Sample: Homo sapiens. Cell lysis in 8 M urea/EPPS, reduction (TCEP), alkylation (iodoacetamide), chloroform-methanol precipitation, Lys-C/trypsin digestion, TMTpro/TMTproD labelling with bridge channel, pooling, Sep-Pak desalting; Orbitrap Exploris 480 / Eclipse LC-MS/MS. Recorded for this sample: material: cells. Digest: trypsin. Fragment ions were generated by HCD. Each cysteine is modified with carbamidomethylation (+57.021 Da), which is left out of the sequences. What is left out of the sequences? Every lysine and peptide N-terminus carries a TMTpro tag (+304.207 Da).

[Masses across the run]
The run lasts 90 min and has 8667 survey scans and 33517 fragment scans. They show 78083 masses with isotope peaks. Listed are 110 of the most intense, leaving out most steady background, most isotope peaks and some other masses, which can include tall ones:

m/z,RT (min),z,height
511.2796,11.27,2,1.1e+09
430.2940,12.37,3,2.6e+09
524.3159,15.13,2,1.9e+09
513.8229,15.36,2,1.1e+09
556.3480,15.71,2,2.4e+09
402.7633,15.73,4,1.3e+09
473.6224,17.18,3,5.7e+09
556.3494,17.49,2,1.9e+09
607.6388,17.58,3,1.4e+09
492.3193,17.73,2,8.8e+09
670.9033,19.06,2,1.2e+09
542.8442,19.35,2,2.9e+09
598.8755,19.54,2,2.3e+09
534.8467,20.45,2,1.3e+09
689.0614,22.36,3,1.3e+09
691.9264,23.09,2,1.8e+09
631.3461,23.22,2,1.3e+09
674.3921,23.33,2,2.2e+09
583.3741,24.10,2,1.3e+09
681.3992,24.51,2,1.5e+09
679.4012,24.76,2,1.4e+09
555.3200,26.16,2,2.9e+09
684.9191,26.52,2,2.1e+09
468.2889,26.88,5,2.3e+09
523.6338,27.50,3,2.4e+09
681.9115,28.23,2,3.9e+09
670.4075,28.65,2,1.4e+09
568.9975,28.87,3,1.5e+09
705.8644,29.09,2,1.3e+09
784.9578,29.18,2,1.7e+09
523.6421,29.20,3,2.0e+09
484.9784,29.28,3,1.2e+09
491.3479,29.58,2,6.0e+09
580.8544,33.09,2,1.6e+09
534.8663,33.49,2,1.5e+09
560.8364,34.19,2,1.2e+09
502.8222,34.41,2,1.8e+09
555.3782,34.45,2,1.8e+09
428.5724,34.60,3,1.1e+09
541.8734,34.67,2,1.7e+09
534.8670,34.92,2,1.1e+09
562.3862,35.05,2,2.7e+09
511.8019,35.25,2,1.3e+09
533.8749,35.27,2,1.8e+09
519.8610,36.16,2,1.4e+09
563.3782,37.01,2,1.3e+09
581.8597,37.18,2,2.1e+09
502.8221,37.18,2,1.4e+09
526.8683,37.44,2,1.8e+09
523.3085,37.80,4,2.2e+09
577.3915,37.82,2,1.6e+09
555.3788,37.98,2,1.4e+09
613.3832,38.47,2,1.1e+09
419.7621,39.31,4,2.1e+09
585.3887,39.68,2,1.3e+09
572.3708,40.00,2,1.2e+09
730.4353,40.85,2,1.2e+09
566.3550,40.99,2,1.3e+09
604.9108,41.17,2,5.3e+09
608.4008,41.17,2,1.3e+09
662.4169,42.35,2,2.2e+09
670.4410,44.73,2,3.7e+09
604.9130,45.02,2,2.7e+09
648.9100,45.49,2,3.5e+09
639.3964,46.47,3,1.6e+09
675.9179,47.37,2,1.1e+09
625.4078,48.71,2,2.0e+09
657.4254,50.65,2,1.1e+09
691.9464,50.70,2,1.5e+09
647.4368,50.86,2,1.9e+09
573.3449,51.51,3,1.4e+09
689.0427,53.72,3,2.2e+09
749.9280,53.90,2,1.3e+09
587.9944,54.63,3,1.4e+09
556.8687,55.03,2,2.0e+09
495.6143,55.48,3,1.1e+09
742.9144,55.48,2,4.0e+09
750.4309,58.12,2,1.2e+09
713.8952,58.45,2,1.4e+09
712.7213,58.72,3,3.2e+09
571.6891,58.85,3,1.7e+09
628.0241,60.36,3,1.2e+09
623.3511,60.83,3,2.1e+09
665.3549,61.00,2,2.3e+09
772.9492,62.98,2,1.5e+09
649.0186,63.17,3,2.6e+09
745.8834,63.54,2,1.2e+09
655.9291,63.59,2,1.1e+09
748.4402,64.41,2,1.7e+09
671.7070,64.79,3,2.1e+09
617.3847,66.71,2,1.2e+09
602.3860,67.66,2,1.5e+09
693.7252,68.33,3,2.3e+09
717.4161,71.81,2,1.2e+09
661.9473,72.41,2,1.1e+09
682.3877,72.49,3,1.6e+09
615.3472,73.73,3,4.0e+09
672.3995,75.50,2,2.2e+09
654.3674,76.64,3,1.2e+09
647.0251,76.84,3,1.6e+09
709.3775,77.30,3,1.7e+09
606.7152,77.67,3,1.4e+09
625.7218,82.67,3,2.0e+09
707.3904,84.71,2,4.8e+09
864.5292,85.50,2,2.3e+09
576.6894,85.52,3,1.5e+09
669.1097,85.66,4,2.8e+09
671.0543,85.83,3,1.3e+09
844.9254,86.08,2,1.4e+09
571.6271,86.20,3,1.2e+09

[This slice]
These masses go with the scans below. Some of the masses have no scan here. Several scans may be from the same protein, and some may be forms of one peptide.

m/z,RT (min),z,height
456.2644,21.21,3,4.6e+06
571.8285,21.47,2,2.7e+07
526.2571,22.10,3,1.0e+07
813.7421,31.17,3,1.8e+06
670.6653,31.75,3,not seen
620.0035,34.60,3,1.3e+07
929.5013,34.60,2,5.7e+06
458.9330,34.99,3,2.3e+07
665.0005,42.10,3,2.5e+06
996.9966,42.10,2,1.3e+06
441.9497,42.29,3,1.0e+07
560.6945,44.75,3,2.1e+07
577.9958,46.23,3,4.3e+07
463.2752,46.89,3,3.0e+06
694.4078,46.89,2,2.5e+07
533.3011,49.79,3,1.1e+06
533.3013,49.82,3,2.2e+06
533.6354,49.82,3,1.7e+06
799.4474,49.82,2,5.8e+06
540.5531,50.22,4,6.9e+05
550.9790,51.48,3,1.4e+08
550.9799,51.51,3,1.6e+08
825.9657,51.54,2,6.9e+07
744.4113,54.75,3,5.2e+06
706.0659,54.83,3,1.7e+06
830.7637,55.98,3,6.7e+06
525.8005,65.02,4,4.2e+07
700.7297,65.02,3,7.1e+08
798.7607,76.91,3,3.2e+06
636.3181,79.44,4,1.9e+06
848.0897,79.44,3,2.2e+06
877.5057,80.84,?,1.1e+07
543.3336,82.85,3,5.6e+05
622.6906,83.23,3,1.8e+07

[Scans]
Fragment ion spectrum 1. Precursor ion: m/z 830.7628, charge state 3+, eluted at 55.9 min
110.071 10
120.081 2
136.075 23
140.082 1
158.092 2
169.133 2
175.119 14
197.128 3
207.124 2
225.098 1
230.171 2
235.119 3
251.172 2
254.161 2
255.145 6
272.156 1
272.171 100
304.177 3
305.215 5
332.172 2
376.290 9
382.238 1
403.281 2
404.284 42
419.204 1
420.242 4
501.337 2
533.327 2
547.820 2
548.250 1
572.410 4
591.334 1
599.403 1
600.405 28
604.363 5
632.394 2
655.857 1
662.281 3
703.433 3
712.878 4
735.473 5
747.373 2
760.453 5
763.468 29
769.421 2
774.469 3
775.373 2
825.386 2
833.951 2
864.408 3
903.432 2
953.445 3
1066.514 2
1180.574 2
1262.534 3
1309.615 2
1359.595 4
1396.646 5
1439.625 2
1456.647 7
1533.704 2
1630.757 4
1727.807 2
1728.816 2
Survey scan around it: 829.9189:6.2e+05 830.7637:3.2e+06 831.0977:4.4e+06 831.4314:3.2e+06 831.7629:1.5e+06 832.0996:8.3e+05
Peak assignments:
- y1 +R, 175.119
- y2 +P, 272.171
- y6, 825.386
- y7 +Q, 953.445
- y9 +NI, 1180.574
- y10 +E, 1309.615
- y11 +S, 1396.646
- y12 +H, 1533.704
- y13 +P, 1630.757
- y14 +P, 1727.807
- y14++, 864.408
- b1 +V, 404.284
- b2 +P, 501.337
- b3 +V, 600.405
- b4 +Y, 763.468
- b7++ +PPH, 547.820
- b8++ +S, 591.334
- b9++ +E, 655.857
- b10++ +N, 712.878
- b11++ +I, 769.421
- y1-NH3, 158.092
- y2-H2O, 254.161
- y2-NH3, 255.145
- a1, 376.290
- a3, 572.410
- a4, 735.473
- PV-CO internal, 169.133
- PV internal, 197.128
- PH-CO internal, 207.124
- HS internal, 225.098
- PH internal, 235.119
- PPH internal, 332.172
- PPHS internal, 419.204
- PPHSE internal, 548.250
- immonium H, 110.071
- immonium F, 120.081
- immonium Y, 136.075
- intact tag, 305.215
- y14 M+1, 1728.816
Candidate: VPVYPPHSENIQYFQDPR - 0.99
Protein: Roquin-2 (RC3H2, Q9HBD1)

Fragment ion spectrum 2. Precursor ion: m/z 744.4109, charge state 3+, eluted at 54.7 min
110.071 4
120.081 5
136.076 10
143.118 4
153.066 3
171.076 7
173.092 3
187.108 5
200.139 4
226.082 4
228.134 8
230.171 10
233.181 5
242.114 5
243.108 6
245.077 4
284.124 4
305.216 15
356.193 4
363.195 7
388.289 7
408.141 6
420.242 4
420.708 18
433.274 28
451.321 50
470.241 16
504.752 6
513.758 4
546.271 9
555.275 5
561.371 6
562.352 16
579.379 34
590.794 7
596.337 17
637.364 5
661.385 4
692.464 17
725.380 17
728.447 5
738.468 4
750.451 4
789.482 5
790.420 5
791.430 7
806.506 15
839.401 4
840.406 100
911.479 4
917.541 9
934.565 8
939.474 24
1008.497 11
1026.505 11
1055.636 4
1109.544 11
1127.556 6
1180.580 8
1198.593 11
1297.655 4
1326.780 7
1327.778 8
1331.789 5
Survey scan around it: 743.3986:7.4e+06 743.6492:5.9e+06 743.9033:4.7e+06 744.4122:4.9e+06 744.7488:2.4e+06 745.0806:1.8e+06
Peak assignments:
- y1 +K, 451.321
- y2 +Q, 579.379
- y3 +L, 692.464
- y4 +N, 806.506
- y5 +Q, 934.565
- b1 +Q, 433.274
- b2 +Y, 596.337
- b3 +E, 725.380
- b4 +D, 840.406
- b5 +V, 939.474
- b6 +S, 1026.505
- b7 +T, 1127.556
- b8 +A, 1198.593
- b9 +V, 1297.655
- y2-H2O, 561.371
- y2-NH3, 562.352
- y4-NH3, 789.482
- y5-NH3, 917.541
- b6-H2O, 1008.497
- b7-H2O, 1109.544
- b8-H2O, 1180.580
- a5, 911.479
- TA internal, 173.092
- VS internal, 187.108
- VQ-CO internal, 200.139
- VQ internal, 228.134
- QN internal, 243.108
- ED internal, 245.077
- QNL internal, 356.193
- YED internal, 408.141
- immonium Y, 136.076
- intact tag, 305.216
Candidate: QYEDVSTAVQNLQK - 0.99
Protein: Vacuolar protein sorting-associated protein VTA1 homolog (VTA1, Q9NP79)

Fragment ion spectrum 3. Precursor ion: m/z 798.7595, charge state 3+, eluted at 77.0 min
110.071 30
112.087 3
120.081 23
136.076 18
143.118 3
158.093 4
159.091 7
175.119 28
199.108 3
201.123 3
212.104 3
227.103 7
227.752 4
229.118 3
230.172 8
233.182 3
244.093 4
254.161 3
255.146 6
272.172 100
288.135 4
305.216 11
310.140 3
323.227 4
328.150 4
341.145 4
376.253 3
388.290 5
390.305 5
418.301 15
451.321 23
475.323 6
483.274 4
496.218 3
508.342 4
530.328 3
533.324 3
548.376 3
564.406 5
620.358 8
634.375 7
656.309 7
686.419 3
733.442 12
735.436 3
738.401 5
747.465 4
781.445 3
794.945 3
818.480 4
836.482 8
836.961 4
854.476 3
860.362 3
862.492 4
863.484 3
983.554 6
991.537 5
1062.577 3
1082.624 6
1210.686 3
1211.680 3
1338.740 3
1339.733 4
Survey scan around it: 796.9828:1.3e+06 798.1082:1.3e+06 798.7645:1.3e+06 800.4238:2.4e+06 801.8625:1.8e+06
Peak assignments:
- y1 +R, 175.119
- y2 +P, 272.172
- b1 +I, 418.301
- b2 +G, 475.323
- b4 +PY, 735.436
- b5 +T, 836.482
- b6 +F, 983.554
- b7 +V, 1082.624
- b8 +Q, 1210.686
- b9 +Q, 1338.740
- b10++ +H, 738.401
- b11++ +L, 794.945
- y1-NH3, 158.093
- y2-H2O, 254.161
- y2-NH3, 255.146
- y8-CH4SO, 854.476
- y9-CH4SO, 991.537
- b5-H2O, 818.480
- a1, 390.305
- immonium H, 110.071
- immonium R-NH3, 112.087
- immonium F, 120.081
- immonium Y, 136.076
- intact tag, 305.216
- b8 M+1, 1211.680
- b9 M+1, 1339.733
Candidate: IGPYTFVQQHLM(+15.99)IGTDPR picked at isotope +1 - 0.99
Protein: NAD-dependent protein deacetylase sirtuin-1 (SIRT1, Q96EB6)

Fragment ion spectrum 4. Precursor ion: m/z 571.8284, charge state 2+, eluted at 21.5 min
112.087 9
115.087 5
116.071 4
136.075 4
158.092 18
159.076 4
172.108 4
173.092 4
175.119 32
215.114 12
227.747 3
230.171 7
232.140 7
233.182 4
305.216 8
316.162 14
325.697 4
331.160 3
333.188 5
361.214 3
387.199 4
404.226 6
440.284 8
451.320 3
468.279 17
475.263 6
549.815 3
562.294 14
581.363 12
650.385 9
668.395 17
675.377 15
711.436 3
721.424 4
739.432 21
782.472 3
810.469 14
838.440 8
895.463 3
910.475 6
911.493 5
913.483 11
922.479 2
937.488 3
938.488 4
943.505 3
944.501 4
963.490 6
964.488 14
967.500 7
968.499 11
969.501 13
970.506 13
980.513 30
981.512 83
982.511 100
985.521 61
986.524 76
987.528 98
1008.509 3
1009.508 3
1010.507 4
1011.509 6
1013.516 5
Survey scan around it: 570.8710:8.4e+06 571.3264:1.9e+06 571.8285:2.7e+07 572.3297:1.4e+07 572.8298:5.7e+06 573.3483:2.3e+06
Peak assignments:
- y1 +R, 175.119
- y2 +G, 232.140
- y3 +T, 333.188
- y4 +A, 404.226
- y5 +A, 475.263
- y6 +S, 562.294
- y7 +L, 675.377
- b1 +Y, 468.279
- b2 +L, 581.363
- b3 +S, 668.395
- b4 +A, 739.432
- b5 +A, 810.469
- y1-NH3, 158.092
- y2-NH3, 215.114
- y3-NH3, 316.162
- y4-NH3, 387.199
- b3-H2O, 650.385
- b4-H2O, 721.424
- a1, 440.284
- a4, 711.436
- a5, 782.472
- SAAT internal, 331.160
- immonium R-NH3, 112.087
- immonium Y, 136.075
- intact tag, 305.216
Candidate: YLSAATGR - 0.99
Protein: Protein FMC1 homolog (FMC1, Q96HJ9)

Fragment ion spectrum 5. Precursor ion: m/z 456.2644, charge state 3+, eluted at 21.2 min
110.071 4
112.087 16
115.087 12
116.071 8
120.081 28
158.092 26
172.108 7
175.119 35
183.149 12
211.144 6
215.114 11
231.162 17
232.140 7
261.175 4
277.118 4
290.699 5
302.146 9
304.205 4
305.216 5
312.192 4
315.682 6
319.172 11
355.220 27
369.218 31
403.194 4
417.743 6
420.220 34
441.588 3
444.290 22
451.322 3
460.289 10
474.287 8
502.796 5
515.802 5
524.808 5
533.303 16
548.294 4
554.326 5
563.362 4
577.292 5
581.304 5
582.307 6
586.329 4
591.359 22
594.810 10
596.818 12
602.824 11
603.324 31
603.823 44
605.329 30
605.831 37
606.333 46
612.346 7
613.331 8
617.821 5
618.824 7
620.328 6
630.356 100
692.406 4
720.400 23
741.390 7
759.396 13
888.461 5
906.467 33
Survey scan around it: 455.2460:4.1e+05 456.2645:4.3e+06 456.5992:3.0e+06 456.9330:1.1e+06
Peak assignments:
- y1 +R, 175.119
- y2 +G, 232.140
- y3 +S, 319.172
- y4 +T, 420.220
- y5 +L, 533.303
- y6 +P, 630.356
- y6++, 315.682
- y7 +E, 759.396
- y8 +F, 906.467
- b1++ +R, 231.162
- b3++ +FE, 369.218
- b4++ +P, 417.743
- b5++ +L, 474.287
- b6++ +T, 524.808
- y1-NH3, 158.092
- y2-NH3, 215.114
- y3-NH3, 302.146
- y4-NH3, 403.194
- y6-H2O, 612.346
- y6-NH3, 613.331
- y7-H2O, 741.390
- y8-H2O, 888.461
- b2-NH3, 591.359
- b3-NH3, 720.400
- b6-H2O++, 515.802
- PL-CO internal, 183.149
- PL internal, 211.144
- FE internal, 277.118
- PLT internal, 312.192
- immonium R-NH3, 112.087
- immonium F, 120.081
- intact tag, 305.216
Candidate: RFEPLTSGR - 0.99
Protein: Protein arginine N-methyltransferase 7 (PRMT7, Q9NVM4)

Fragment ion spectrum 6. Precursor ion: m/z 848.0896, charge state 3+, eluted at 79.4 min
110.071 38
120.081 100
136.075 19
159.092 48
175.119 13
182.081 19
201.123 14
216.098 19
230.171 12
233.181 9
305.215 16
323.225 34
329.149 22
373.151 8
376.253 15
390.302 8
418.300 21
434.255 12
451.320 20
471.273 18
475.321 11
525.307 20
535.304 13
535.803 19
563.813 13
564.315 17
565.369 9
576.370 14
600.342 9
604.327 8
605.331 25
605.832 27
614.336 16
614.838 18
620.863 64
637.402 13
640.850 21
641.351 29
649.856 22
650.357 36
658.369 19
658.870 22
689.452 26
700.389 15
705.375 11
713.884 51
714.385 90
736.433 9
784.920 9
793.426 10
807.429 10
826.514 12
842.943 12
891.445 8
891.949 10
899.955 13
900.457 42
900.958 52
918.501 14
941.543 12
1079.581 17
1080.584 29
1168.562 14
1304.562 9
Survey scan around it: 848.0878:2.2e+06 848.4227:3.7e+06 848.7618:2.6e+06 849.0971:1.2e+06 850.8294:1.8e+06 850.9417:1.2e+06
Peak assignments:
- y1 +Y, 182.081
- y2 +F, 329.149
- b1 +A, 376.253
- b2 +V, 475.321
- b3 +T, 576.370
- b4 +L, 689.452
- b5 +H, 826.514
- b6 +D, 941.543
- b6++, 471.273
- b7++ +Q, 535.304
- b8++ +G, 563.813
- b9++ +T, 614.336
- b10++ +A, 649.856
- b11++ +Q, 713.884
- b14++ +WAD, 899.955
- b9-H2O++, 605.331
- b10-H2O++, 640.850
- b11-NH3++, 705.375
- b14-NH3++, 891.445
- VT internal, 201.123
- SQ internal, 216.098
- WAD internal, 373.151
- immonium H, 110.071
- immonium F, 120.081
- immonium Y, 136.075
- immonium W, 159.092
- intact tag, 305.215
- b8++ M+1, 564.315
- b9-H2O++ M+1, 605.832
- b9++ M+1, 614.838
- b10-H2O++ M+1, 641.351
- b14-NH3++ M+1, 891.949
Candidate: AVTLHDQGTAQWADLSSQFY - 0.99
Protein: Ubiquitin-like modifier-activating enzyme 1 (UBA1, P22314)

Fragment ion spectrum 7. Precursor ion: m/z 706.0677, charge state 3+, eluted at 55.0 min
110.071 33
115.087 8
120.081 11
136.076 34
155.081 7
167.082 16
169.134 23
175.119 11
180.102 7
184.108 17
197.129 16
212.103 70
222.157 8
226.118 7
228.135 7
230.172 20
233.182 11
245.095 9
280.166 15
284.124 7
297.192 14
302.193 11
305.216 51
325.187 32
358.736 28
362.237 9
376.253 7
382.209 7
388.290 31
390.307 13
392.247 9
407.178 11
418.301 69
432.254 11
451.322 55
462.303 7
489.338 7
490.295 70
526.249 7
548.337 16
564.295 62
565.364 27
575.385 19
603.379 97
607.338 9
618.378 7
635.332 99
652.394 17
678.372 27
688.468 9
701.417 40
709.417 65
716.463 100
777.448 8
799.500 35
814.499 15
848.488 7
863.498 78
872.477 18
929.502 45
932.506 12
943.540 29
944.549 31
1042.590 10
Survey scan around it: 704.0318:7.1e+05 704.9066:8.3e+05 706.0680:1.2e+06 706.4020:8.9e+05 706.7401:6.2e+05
Peak assignments:
- y1 +K, 451.322
- y2 +N, 565.364
- y3 +S, 652.394
- y4 +G, 709.417
- y5 +Y, 872.477
- y6 +G, 929.502
- y7 +I, 1042.590
- b1 +G, 362.237
- b2 +Q, 490.295
- b3 +I, 603.379
- b4 +L, 716.463
- b5 +M(+15.99), 863.498
- y2-NH3, 548.337
- b5-CH4SO, 799.500
- a2, 462.303
- a3, 575.385
- a4, 688.468
- PN-CO internal, 184.108
- PN internal, 212.103
- NI internal, 228.135
- M(+15.99)P internal, 245.095
- PNI internal, 325.187
- PNIG internal, 382.209
- immonium Y, 136.076
- intact tag, 305.216
Candidate: GQILM(+15.99)PNIGYGSNK - 0.90
Protein: Large ribosomal subunit protein eL32 (RPL32, P62910)

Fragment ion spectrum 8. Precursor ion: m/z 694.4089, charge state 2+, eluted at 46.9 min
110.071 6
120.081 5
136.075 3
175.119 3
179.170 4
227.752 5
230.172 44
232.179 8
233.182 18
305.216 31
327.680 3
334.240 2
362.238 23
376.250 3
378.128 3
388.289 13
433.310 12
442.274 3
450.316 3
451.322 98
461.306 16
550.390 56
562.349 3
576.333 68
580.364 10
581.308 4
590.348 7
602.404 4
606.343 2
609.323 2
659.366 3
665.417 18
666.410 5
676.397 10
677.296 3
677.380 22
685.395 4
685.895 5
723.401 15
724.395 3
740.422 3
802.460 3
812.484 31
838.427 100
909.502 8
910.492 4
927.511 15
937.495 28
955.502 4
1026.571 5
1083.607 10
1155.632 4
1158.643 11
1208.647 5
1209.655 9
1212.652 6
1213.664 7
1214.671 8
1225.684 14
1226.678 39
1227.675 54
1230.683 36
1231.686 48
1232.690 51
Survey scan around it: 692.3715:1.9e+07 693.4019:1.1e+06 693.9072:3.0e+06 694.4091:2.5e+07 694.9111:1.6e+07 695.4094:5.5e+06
Peak assignments:
- y1 +K, 451.322
- y2 +V, 550.390
- y3 +D, 665.417
- y4 +F, 812.484
- y5 +D, 927.511
- b1 +G, 362.238
- b2 +V, 461.306
- b3 +D, 576.333
- b4 +F, 723.401
- b5 +D, 838.427
- b6 +V, 937.495
- y5-H2O, 909.502
- y5-NH3, 910.492
- a1, 334.240
- a2, 433.310
- parent-NH3++, 685.895
- DFD internal, 378.128
- immonium F, 120.081
- intact tag, 305.216
Candidate: GVDFDVK - 0.99
Protein: Peregrin (BRPF1, P55201)

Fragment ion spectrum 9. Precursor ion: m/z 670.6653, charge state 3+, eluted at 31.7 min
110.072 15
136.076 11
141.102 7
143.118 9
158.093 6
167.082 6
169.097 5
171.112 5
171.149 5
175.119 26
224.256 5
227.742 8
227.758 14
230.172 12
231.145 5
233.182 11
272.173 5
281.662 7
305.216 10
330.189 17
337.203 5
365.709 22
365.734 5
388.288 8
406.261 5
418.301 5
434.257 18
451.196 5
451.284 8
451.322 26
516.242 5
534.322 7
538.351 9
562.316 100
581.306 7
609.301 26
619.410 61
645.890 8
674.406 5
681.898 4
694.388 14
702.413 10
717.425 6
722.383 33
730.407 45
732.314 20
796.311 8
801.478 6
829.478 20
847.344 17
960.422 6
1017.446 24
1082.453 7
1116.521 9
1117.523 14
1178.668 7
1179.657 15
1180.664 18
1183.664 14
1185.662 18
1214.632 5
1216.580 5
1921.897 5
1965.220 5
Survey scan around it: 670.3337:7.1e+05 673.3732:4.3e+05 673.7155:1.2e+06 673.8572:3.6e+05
Peak assignments:
- y1 +R, 175.119
- y3 +M(+15.99)E, 451.196
- y6 +SEE, 796.311
- b1 +E, 434.257
- b2 +Q, 562.316
- b4 +PA, 730.407
- b5 +V, 829.478
- y1-NH3, 158.093
- y4-CH4SO, 516.242
- y6-CH4SO, 732.314
- y7-CH4SO, 847.344
- y8-CH4SO, 960.422
- y9-CH4SO, 1017.446
- y10-CH4SO, 1116.521
- a1, 406.261
- a2, 534.322
- a4, 702.413
- a5, 801.478
- intact tag, 305.216
- y10-CH4SO M+1, 1117.523
Candidate: EQPAVVGLDSEEM(+15.99)ER picked at isotope +1 - 0.99
Protein: mRNA-decapping enzyme 1A (DCP1A, Q9NPI6)

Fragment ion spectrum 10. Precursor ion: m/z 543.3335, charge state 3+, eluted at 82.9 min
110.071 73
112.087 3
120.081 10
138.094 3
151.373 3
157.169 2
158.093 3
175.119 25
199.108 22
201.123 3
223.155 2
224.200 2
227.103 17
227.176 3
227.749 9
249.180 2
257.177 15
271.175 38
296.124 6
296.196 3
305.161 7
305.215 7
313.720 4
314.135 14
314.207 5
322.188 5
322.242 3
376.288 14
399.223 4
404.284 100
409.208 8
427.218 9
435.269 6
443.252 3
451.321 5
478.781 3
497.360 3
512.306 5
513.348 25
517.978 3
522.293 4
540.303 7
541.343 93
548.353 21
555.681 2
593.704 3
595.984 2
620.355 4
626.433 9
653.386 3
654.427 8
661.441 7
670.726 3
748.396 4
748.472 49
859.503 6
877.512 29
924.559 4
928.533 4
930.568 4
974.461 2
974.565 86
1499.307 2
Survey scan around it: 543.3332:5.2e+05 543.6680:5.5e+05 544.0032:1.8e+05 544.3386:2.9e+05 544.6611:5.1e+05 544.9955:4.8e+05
Peak assignments:
- y1 +R, 175.119
- y2 +F, 322.188
- y3 +I, 435.269
- y4 +L, 548.353
- y5 +I, 661.441
- y6 +S, 748.472
- y7 +E, 877.512
- y8 +P, 974.565
- b1 +V, 404.284
- b2 +H, 541.343
- b2++, 271.175
- b3 +I, 654.427
- y1-NH3, 158.093
- y2-NH3, 305.161
- y7-H2O, 859.503
- y8-H2O++, 478.781
- a1, 376.288
- a2, 513.348
- a3, 626.433
- PE-CO internal, 199.108
- SI internal, 201.123
- PE internal, 227.103
- IL internal, 227.176
- PES-H2O internal, 296.124
- SIL-H2O internal, 296.196
- PES internal, 314.135
- SIL internal, 314.207
- IPES internal, 427.218
- ESIL internal, 443.252
- PESIL internal, 540.303
- PESILI internal, 653.386
- immonium H, 110.071
- immonium R-NH3, 112.087
- immonium F, 120.081
- intact tag, 305.215
Candidate: VHIPESILIFR - 0.99
Protein: Exopolyphosphatase PRUNE1 (PRUNE1, Q86TP1)

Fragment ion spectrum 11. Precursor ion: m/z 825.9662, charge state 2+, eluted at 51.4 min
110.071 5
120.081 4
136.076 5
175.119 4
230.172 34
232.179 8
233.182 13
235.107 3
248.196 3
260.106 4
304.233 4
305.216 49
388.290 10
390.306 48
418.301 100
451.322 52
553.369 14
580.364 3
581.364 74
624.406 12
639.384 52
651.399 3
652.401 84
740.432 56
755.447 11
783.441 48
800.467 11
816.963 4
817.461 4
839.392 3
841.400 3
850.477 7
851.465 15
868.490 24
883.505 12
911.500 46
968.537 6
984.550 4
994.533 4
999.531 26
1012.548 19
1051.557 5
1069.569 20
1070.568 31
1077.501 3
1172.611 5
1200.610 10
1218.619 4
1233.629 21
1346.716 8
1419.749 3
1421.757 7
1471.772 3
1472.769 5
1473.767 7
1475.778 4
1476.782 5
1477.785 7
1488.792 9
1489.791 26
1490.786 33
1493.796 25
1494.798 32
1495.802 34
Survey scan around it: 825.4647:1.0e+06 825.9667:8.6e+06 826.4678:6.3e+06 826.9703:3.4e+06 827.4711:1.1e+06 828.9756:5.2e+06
Peak assignments:
- y1 +K, 451.322
- y3 +GM, 639.384
- y4 +T, 740.432
- y5 +Q, 868.490
- y6 +M, 999.531
- y7 +A, 1070.568
- y8 +Y, 1233.629
- b1 +L, 418.301
- b2 +Y, 581.364
- b3 +A, 652.401
- b4 +M, 783.441
- b5 +Q, 911.500
- b6 +T, 1012.548
- b7 +G, 1069.569
- b8 +M, 1200.610
- y5-H2O, 850.477
- y5-NH3, 851.465
- b6-H2O, 994.533
- b7-H2O, 1051.557
- a1, 390.306
- a2, 553.369
- a3, 624.406
- a4, 755.447
- a5, 883.505
- a6, 984.550
- a8, 1172.611
- parent-H2O++, 816.963
- YA internal, 235.107
- MQ internal, 260.106
- immonium Y, 136.076
- intact tag, 305.216
- parent-H2O++ M+1, 817.461
Candidate: LYAMQTGMK - 0.99
Protein: Vacuolar protein sorting-associated protein VTA1 homolog (VTA1, Q9NP79)

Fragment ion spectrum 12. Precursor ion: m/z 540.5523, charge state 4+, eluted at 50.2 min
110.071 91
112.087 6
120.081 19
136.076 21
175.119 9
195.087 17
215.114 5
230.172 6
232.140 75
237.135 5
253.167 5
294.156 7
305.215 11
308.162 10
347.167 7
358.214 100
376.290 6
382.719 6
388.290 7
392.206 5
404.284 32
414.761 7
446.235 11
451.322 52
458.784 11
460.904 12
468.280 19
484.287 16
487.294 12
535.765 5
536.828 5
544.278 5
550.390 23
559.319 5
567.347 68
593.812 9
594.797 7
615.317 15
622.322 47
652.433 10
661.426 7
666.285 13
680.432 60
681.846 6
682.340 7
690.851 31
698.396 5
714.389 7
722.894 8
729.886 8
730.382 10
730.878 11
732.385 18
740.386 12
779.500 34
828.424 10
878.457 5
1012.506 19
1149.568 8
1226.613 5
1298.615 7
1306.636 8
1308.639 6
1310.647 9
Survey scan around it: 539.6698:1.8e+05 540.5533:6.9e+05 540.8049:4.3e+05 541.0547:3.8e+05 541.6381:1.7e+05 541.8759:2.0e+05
Peak assignments:
- y1 +R, 175.119
- y2 +G, 232.140
- y3 +D, 347.167
- y4 +V, 446.235
- y6++ +LR, 358.214
- y9++ +QED, 544.278
- y10++ +V, 593.812
- y11++ +G, 622.322
- y12++ +H, 690.851
- y12+++, 460.904
- y13++ +V, 740.386
- y15++ +YI, 878.457
- b1 +V, 404.284
- b2 +Y, 567.347
- b3 +I, 680.432
- b4 +V, 779.500
- b5++ +H, 458.784
- b6++ +G, 487.294
- b7++ +V, 536.828
- b10++ +QED, 722.894
- y2-NH3, 215.114
- y6-NH3, 698.396
- y9-NH3++, 535.765
- y11-NH3, 1226.613
- y12-H2O++, 681.846
- y12-NH3++, 682.340
- a1, 376.290
- a3, 652.433
- HG internal, 195.087
- VH internal, 237.135
- VHG internal, 294.156
- DLRV internal, 484.287
- immonium H, 110.071
- immonium R-NH3, 112.087
- immonium Y, 136.076
- intact tag, 305.215
Candidate: VYIVHGVQEDLRVDGR - 0.99
Protein: Exosome complex component RRP42 (EXOSC7, Q15024)

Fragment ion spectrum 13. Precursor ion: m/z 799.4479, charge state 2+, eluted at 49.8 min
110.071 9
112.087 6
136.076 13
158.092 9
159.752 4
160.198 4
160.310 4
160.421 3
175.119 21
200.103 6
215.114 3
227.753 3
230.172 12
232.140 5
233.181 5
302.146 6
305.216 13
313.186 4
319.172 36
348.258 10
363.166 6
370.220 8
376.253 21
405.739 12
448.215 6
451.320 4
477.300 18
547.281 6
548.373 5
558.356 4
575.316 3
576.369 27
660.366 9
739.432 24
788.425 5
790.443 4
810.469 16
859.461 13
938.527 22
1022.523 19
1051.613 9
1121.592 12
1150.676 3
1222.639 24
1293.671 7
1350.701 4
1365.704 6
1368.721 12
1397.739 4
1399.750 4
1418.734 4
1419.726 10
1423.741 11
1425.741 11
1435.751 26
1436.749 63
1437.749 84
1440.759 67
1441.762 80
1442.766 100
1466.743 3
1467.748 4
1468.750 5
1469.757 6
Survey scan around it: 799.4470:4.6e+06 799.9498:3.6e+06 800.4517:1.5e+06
Peak assignments:
- y1 +R, 175.119
- y2 +G, 232.140
- y3 +S, 319.172
- y4 +E, 448.215
- y5 +V, 547.281
- y6 +L, 660.366
- y7 +Q, 788.425
- y8 +A, 859.461
- y9 +Y, 1022.523
- y10 +V, 1121.592
- y11 +T, 1222.639
- b1 +A, 376.253
- b2 +T, 477.300
- b3 +V, 576.369
- b4 +Y, 739.432
- b5 +A, 810.469
- b6 +Q, 938.527
- b7 +L, 1051.613
- b8 +V, 1150.676
- y1-NH3, 158.092
- y2-NH3, 215.114
- y3-NH3, 302.146
- b3-H2O, 558.356
- a1, 348.258
- a3, 548.373
- parent-H2O++, 790.443
- AQL internal, 313.186
- YAQ internal, 363.166
- immonium R-NH3, 112.087
- immonium Y, 136.076
- intact tag, 305.216
Candidate: ATVYAQLVESGR - 0.99
Protein: Protein arginine N-methyltransferase 7 (PRMT7, Q9NVM4)

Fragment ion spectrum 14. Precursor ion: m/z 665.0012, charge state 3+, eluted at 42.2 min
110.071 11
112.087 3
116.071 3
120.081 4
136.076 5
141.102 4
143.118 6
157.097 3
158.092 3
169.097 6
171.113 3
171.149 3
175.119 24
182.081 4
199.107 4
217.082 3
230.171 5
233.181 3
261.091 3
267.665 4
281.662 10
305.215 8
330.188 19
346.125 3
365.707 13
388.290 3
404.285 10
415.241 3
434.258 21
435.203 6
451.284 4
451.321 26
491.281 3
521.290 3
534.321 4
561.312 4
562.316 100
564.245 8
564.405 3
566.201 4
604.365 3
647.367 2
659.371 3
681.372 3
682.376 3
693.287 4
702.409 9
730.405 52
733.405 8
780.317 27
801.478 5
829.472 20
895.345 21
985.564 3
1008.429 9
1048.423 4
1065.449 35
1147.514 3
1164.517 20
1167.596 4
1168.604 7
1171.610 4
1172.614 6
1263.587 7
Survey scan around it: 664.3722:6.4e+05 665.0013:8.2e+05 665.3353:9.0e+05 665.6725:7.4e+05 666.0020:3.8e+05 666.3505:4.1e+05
Peak assignments:
- y1 +R, 175.119
- y3 +ME, 435.203
- y4 +E, 564.245
- y5 +E, 693.287
- y6 +S, 780.317
- y7 +D, 895.345
- y8 +L, 1008.429
- y9 +G, 1065.449
- y10 +V, 1164.517
- y11 +V, 1263.587
- b1 +E, 434.258
- b2 +Q, 562.316
- b3 +P, 659.371
- b4 +A, 730.405
- b5 +V, 829.472
- b7 +VG, 985.564
- y1-NH3, 158.092
- y9-NH3, 1048.423
- a2, 534.321
- a4, 702.409
- a5, 801.478
- PA-CO internal, 141.102
- AV-CO internal, 143.118
- VG internal, 157.097
- PA internal, 169.097
- AV internal, 171.113
- SE internal, 217.082
- EM internal, 261.091
- SEE internal, 346.125
- immonium R-NH3, 112.087
- intact tag, 305.215
Candidate: EQPAVVGLDSEEMER - 0.99
Protein: mRNA-decapping enzyme 1A (DCP1A, Q9NPI6)

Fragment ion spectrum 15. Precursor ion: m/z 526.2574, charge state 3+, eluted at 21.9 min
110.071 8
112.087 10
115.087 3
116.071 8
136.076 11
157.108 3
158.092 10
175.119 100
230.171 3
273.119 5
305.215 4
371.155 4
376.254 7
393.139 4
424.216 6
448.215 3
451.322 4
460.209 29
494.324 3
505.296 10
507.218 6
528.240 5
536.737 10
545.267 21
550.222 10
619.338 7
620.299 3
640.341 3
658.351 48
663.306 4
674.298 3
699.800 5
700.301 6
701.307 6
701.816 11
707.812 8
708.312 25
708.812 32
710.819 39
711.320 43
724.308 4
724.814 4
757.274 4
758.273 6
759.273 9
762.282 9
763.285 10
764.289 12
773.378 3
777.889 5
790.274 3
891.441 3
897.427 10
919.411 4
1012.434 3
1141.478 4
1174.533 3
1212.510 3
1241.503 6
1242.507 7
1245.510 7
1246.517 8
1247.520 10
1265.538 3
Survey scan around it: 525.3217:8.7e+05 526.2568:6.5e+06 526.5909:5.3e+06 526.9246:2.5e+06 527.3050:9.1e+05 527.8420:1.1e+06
Peak assignments: no assignments
Candidate: unidentified

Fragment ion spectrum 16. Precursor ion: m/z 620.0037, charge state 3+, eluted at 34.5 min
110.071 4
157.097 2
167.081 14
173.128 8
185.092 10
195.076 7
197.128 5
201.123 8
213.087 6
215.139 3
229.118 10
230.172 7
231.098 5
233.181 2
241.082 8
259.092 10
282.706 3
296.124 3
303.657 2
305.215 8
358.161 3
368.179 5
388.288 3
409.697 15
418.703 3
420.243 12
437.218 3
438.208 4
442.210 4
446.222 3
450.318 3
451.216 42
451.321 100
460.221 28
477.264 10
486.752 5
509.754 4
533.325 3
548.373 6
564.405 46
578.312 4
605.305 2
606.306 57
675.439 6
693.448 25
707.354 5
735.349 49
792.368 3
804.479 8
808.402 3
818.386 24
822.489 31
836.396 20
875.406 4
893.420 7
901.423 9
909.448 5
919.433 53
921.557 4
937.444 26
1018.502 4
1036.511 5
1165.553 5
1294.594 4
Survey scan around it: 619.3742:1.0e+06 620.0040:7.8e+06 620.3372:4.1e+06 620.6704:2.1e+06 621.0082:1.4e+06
Peak assignments:
- y1 +K, 451.321
- y2 +I, 564.405
- y2++, 282.706
- y3 +E, 693.448
- y4 +E, 822.489
- y5 +V, 921.557
- b1 +D, 420.243
- b2 +G, 477.264
- b3 +E, 606.306
- b4 +E, 735.349
- b5 +T, 836.396
- b6 +T, 937.444
- b7 +V, 1036.511
- b8 +E, 1165.553
- b9 +E, 1294.594
- y3-H2O, 675.439
- y4-H2O, 804.479
- b5-H2O, 818.386
- b6-H2O, 919.433
- b7-H2O, 1018.502
- a3, 578.312
- a4, 707.354
- a5, 808.402
- a6, 909.448
- TV-CO internal, 173.128
- TV internal, 201.123
- ET-H2O internal, 213.087
- VE internal, 229.118
- ET internal, 231.098
- EE-H2O internal, 241.082
- EE internal, 259.092
- VEE internal, 358.161
- intact tag, 305.215
Candidate: DGEETTVEEIK - 0.99
Protein: Medium-chain acyl-CoA ligase ACSF2, mitochondrial (ACSF2, Q96CM8)

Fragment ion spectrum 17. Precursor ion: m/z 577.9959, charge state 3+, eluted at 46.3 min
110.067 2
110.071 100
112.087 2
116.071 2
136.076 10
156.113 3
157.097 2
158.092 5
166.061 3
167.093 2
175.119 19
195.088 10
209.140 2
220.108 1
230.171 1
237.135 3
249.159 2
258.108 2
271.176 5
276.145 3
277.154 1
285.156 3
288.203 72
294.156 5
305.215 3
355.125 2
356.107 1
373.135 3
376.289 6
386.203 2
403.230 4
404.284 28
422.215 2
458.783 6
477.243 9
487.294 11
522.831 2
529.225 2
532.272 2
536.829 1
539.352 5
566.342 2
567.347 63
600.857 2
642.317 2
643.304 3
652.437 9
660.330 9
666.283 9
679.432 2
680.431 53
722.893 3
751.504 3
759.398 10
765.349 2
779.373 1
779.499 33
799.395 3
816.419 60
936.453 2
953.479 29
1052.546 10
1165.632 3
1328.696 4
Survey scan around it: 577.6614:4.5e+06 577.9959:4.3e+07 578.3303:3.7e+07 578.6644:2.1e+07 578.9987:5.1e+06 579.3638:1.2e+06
Compared with scan 12, this peptide measures about 427.21 Da lighter. Recurring here: scan 12's b2, b3, b4, b5++, b6++, b7++, b10++ and y1. Shifted by that mass, divided by the ion's charge: scan 12's y12++ to 477.243 (y8++ here).
Peak assignments:
- y1 +R, 175.119
- y2 +L, 288.203
- y3 +D, 403.230
- y4 +E, 532.272
- y5 +Q, 660.330
- y6 +V, 759.398
- y7 +G, 816.419
- y8 +H, 953.479
- y8++, 477.243
- y9 +V, 1052.546
- y10 +I, 1165.632
- y11 +Y, 1328.696
- b1 +V, 404.284
- b2 +Y, 567.347
- b3 +I, 680.431
- b4 +V, 779.499
- b5++ +H, 458.783
- b6++ +G, 487.294
- b7++ +V, 536.829
- b8++ +Q, 600.857
- b10++ +ED, 722.893
- y1-NH3, 158.092
- y2-NH3, 271.176
- y3-NH3, 386.203
- y5-H2O, 642.317
- y5-NH3, 643.304
- y7-NH3, 799.395
- y8-NH3, 936.453
- a1, 376.289
- a2, 539.352
- a3, 652.437
- a4, 751.504
- GV internal, 157.097
- HG-CO internal, 167.093
- HG internal, 195.088
- VH-CO internal, 209.140
- VH internal, 237.135
- YI-CO internal, 249.159
- QE internal, 258.108
- YI internal, 277.154
- GVQ internal, 285.156
- VHG internal, 294.156
- QED-H2O internal, 355.125
- QED internal, 373.135
- HGVQ internal, 422.215
- immonium H, 110.071
- immonium R-NH3, 112.087
- immonium Y, 136.076
- intact tag, 305.215
Candidate: VYIVHGVQEDLR - 0.99
Protein: Exosome complex component RRP42 (EXOSC7, Q15024)

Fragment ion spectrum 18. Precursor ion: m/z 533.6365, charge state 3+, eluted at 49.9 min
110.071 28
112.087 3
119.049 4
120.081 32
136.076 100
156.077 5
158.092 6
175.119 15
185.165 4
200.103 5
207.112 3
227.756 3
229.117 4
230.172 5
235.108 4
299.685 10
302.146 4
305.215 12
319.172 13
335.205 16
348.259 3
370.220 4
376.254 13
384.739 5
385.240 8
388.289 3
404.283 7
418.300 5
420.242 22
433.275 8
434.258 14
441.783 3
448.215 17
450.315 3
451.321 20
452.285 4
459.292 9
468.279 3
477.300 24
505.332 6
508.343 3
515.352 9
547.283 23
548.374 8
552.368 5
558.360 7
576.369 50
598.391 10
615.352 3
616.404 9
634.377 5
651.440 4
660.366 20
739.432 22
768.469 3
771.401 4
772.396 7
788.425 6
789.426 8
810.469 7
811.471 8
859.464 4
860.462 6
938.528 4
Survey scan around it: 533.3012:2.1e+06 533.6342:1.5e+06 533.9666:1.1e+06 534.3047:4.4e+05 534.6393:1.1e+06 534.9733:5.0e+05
Peak assignments:
- y1 +R, 175.119
- y3 +SG, 319.172
- y4 +E, 448.215
- y5 +V, 547.283
- y6 +L, 660.366
- y7 +Q, 788.425
- y8 +A, 859.464
- b1 +A, 376.254
- b2 +T, 477.300
- b3 +V, 576.369
- b4 +Y, 739.432
- b5 +A, 810.469
- b6 +Q, 938.528
- y1-NH3, 158.092
- y3-NH3, 302.146
- y7-NH3, 771.401
- b2-H2O, 459.292
- b3-H2O, 558.360
- a1, 348.259
- a3, 548.374
- AQ internal, 200.103
- YA-CO internal, 207.112
- VE internal, 229.117
- YA internal, 235.108
- immonium R-NH3, 112.087
- immonium Y, 136.076
- intact tag, 305.215
- y7 M+1, 789.426
- b5 M+1, 811.471
- y8 M+1, 860.462
Candidate: ATVYAQLVESGR picked at isotope +1 - 0.99
Protein: Protein arginine N-methyltransferase 7 (PRMT7, Q9NVM4)

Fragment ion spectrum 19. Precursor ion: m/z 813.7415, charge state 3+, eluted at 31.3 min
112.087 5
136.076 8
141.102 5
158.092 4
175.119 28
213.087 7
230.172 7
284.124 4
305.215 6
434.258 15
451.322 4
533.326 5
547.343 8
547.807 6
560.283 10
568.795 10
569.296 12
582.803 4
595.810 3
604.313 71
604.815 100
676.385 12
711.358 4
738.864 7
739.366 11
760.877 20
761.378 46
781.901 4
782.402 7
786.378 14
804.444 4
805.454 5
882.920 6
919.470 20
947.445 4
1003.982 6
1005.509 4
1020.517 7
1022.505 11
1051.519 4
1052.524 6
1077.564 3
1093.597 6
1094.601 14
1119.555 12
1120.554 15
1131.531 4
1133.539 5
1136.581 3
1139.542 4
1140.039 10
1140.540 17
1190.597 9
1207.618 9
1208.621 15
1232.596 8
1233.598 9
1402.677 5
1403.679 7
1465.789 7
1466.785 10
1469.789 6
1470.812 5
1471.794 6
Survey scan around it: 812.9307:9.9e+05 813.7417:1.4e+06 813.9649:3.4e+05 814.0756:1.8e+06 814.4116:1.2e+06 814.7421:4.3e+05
Peak assignments:
- y1 +R, 175.119
- y6, 786.378
- y9 +PPR, 1136.581
- y9++, 568.795
- y10 +A, 1207.618
- y10++, 604.313
- y13++ +TPD, 760.877
- b1 +E, 434.258
- b2 +L, 547.343
- b3 +E, 676.385
- b4 +Q, 804.444
- b5 +D, 919.470
- b6 +T, 1020.517
- b8 +PD, 1232.596
- b16++, 1051.519
- y1-NH3, 158.092
- y8-NH3, 1022.505
- y9-NH3, 1119.555
- y9-NH3++, 560.283
- y10-NH3, 1190.597
- y12-NH3, 1402.677
- PD internal, 213.087
- PDA internal, 284.124
- immonium R-NH3, 112.087
- immonium Y, 136.076
- intact tag, 305.215
- y9++ M+1, 569.296
- y10++ M+1, 604.815
- y9-NH3 M+1, 1120.554
- b8 M+1, 1233.598
- y12-NH3 M+1, 1403.679
Candidate: ELEQDTPDAPPRPTSYYR - 0.99
Protein: Peregrin (BRPF1, P55201)

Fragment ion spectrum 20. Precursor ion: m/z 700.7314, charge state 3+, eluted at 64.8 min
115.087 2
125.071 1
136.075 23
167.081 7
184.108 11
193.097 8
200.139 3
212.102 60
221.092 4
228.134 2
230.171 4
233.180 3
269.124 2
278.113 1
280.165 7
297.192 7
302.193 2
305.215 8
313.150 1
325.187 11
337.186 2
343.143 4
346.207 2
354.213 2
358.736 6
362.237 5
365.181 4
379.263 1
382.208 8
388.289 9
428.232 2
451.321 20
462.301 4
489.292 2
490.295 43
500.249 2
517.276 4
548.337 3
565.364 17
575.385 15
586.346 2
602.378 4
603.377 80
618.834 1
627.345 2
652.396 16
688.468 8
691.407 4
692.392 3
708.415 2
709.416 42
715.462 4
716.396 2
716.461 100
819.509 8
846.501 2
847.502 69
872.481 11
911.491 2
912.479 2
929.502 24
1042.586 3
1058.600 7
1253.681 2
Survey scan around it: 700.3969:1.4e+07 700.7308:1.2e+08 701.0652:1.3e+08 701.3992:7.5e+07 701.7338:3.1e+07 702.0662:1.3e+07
Relative to scan 7, this peptide measures about 16.01 Da lighter. Recurring here: that scan's b4, y1, y2, y3, y4, y5, y6 and y7. Shifted by that mass: scan 7's b5 to 847.502.
Peak assignments:
- y1 +K, 451.321
- y2 +N, 565.364
- y3 +S, 652.396
- y4 +G, 709.416
- y5 +Y, 872.481
- y6 +G, 929.502
- y7 +I, 1042.586
- y9 +PN, 1253.681
- y9++, 627.345
- b1 +G, 362.237
- b2 +Q, 490.295
- b3 +I, 603.377
- b4 +L, 716.461
- b5 +M, 847.502
- b7 +PN, 1058.600
- y2-NH3, 548.337
- y4-H2O, 691.407
- y4-NH3, 692.392
- y4-H2O++, 346.207
- y5-NH3++, 428.232
- y6-H2O, 911.491
- y6-NH3, 912.479
- y9-NH3++, 618.834
- a2, 462.301
- a3, 575.385
- a4, 688.468
- a5, 819.509
- PN-CO internal, 184.108
- GY-CO internal, 193.097
- NI-CO internal, 200.139
- PN internal, 212.102
- GY internal, 221.092
- NI internal, 228.134
- GYG internal, 278.113
- PNI internal, 325.187
- MPN internal, 343.143
- PNIG internal, 382.208
- immonium Y, 136.075
- intact tag, 305.215
Candidate: GQILMPNIGYGSNK - 0.99
Protein: Large ribosomal subunit protein eL32 (RPL32, P62910)

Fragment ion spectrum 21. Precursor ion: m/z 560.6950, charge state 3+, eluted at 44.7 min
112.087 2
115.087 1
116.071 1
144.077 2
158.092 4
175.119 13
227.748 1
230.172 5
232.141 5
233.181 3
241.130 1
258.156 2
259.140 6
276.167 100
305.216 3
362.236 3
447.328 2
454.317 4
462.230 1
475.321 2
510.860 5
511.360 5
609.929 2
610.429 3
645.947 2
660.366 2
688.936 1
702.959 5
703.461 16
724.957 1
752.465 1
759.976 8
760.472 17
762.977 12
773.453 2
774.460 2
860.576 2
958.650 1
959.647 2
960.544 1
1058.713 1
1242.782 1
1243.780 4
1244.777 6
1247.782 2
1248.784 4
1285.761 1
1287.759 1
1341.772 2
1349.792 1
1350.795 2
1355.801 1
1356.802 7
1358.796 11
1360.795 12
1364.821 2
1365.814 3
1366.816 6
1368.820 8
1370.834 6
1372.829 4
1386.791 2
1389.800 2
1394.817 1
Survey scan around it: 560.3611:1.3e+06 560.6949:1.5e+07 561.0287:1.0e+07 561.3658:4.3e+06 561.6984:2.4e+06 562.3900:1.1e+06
Peak assignments:
- y1 +R, 175.119
- y2 +T, 276.167
- y4 +AD, 462.230
- y6 +VV, 660.366
- y7 +L, 773.453
- b1 +G, 362.236
- b2 +I, 475.321
- b3++ +K, 454.317
- b4++ +L, 510.860
- b6++ +VV, 609.929
- b8++ +AD, 702.959
- y1-NH3, 158.092
- y2-H2O, 258.156
- y2-NH3, 259.140
- a2, 447.328
- immonium R-NH3, 112.087
- intact tag, 305.216
- b4++ M+1, 511.360
Candidate: GIKLVVADTR - 0.99
Protein: Ubiquitin-like modifier-activating enzyme 1 (UBA1, P22314)

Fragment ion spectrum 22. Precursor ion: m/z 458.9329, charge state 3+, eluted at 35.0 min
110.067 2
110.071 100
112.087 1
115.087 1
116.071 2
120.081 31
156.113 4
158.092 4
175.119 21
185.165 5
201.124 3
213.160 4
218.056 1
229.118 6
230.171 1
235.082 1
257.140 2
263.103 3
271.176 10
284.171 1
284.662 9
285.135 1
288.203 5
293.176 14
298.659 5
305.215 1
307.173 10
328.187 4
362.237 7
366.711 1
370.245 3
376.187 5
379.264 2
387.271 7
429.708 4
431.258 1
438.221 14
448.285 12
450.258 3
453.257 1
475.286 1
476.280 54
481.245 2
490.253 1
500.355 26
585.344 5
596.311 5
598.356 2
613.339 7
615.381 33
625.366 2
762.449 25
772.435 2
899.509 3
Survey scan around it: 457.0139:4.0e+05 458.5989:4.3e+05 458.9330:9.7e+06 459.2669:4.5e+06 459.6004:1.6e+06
Peak assignments:
- y1 +R, 175.119
- y2 +I, 288.203
- y3 +V, 387.271
- y4 +I, 500.355
- y5 +D, 615.381
- y6 +F, 762.449
- y7 +H, 899.509
- y7++, 450.258
- b1 +G, 362.237
- b2 +N, 476.280
- b3 +H, 613.339
- b3++, 307.173
- b5++ +FD, 438.221
- y1-NH3, 158.092
- y2-NH3, 271.176
- y3-NH3, 370.245
- y5-NH3, 598.356
- b3-NH3, 596.311
- b3-NH3++, 298.659
- b5-NH3++, 429.708
- a2, 448.285
- a3, 585.344
- parent-NH3+++, 453.257
- IV-CO internal, 185.165
- DI-CO internal, 201.124
- IV internal, 213.160
- DI internal, 229.118
- HF-CO internal, 257.140
- FD internal, 263.103
- HF internal, 285.135
- DIV internal, 328.187
- FDI internal, 376.187
- immonium H, 110.071
- immonium R-NH3, 112.087
- immonium F, 120.081
- intact tag, 305.215
Candidate: GNHFDIVIR - 0.99
Protein: Pseudouridylate synthase PUS7L (PUS7L, Q9H0K6)

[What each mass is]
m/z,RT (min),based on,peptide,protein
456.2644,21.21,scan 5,RFEPLTSGR,PRMT7
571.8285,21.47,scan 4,YLSAATGR,FMC1
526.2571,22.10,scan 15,not assigned,-
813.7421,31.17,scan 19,ELEQDTPDAPPRPTSYYR,BRPF1
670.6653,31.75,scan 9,EQPAVVGLDSEEM(+15.99)ER picked at isotope +1,DCP1A
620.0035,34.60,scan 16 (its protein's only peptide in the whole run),DGEETTVEEIK,ACSF2 (rests on one peptide)
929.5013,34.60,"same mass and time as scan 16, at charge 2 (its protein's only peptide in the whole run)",DGEETTVEEIK,ACSF2 (rests on one peptide)
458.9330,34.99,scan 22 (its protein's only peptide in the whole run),GNHFDIVIR,PUS7L (rests on one peptide)
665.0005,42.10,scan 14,EQPAVVGLDSEEMER,DCP1A
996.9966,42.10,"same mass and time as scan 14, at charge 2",EQPAVVGLDSEEMER,DCP1A
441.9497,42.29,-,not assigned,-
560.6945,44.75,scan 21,GIKLVVADTR,UBA1
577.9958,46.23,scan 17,VYIVHGVQEDLR,EXOSC7
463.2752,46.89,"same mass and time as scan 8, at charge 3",GVDFDVK,BRPF1
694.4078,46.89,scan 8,GVDFDVK,BRPF1
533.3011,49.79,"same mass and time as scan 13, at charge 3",ATVYAQLVESGR,PRMT7
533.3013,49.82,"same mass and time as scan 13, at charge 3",ATVYAQLVESGR,PRMT7
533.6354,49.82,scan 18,ATVYAQLVESGR picked at isotope +1,PRMT7
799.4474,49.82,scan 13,ATVYAQLVESGR,PRMT7
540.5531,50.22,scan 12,VYIVHGVQEDLRVDGR,EXOSC7
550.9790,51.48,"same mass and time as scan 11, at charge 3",LYAMQTGMK,VTA1
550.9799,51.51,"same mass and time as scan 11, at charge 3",LYAMQTGMK,VTA1
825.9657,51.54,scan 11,LYAMQTGMK,VTA1
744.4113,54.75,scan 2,QYEDVSTAVQNLQK,VTA1
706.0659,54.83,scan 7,GQILM(+15.99)PNIGYGSNK,RPL32
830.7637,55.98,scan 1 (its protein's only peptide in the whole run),VPVYPPHSENIQYFQDPR,RC3H2 (rests on one peptide)
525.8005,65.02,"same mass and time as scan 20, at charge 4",GQILMPNIGYGSNK,RPL32
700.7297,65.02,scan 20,GQILMPNIGYGSNK,RPL32
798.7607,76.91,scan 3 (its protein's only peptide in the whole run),IGPYTFVQQHLM(+15.99)IGTDPR picked at isotope +1,SIRT1 (rests on one peptide)
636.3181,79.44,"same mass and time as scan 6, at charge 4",AVTLHDQGTAQWADLSSQFY,UBA1
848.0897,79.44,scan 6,AVTLHDQGTAQWADLSSQFY,UBA1
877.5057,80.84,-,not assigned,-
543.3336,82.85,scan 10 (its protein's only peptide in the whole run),VHIPESILIFR,PRUNE1 (rests on one peptide)
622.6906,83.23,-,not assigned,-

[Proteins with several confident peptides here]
- Scans 2 and 11: 2 peptides of Vacuolar protein sorting-associated protein VTA1 homolog (VTA1, Q9NP79). These scans cover residues 40-48 and 284-297 of its 307 residues.
- Scans 5, 13 and 18: 2 peptides of Protein arginine N-methyltransferase 7 (PRMT7, Q9NVM4). These scans cover residues 178-189 and 266-274 of its 692 residues.
- Scans 6 and 21: 2 peptides of Ubiquitin-like modifier-activating enzyme 1 (UBA1, P22314). These scans cover residues 98-117 and 183-192 of its 1058 residues.
- Scans 8 and 19: 2 peptides of Peregrin (BRPF1, P55201). These scans cover residues 2-8 and 183-200 of its 1214 residues.
- Scans 12 and 17: 2 peptides of Exosome complex component RRP42 (EXOSC7, Q15024). These scans cover residues 12-27 of its 291 residues.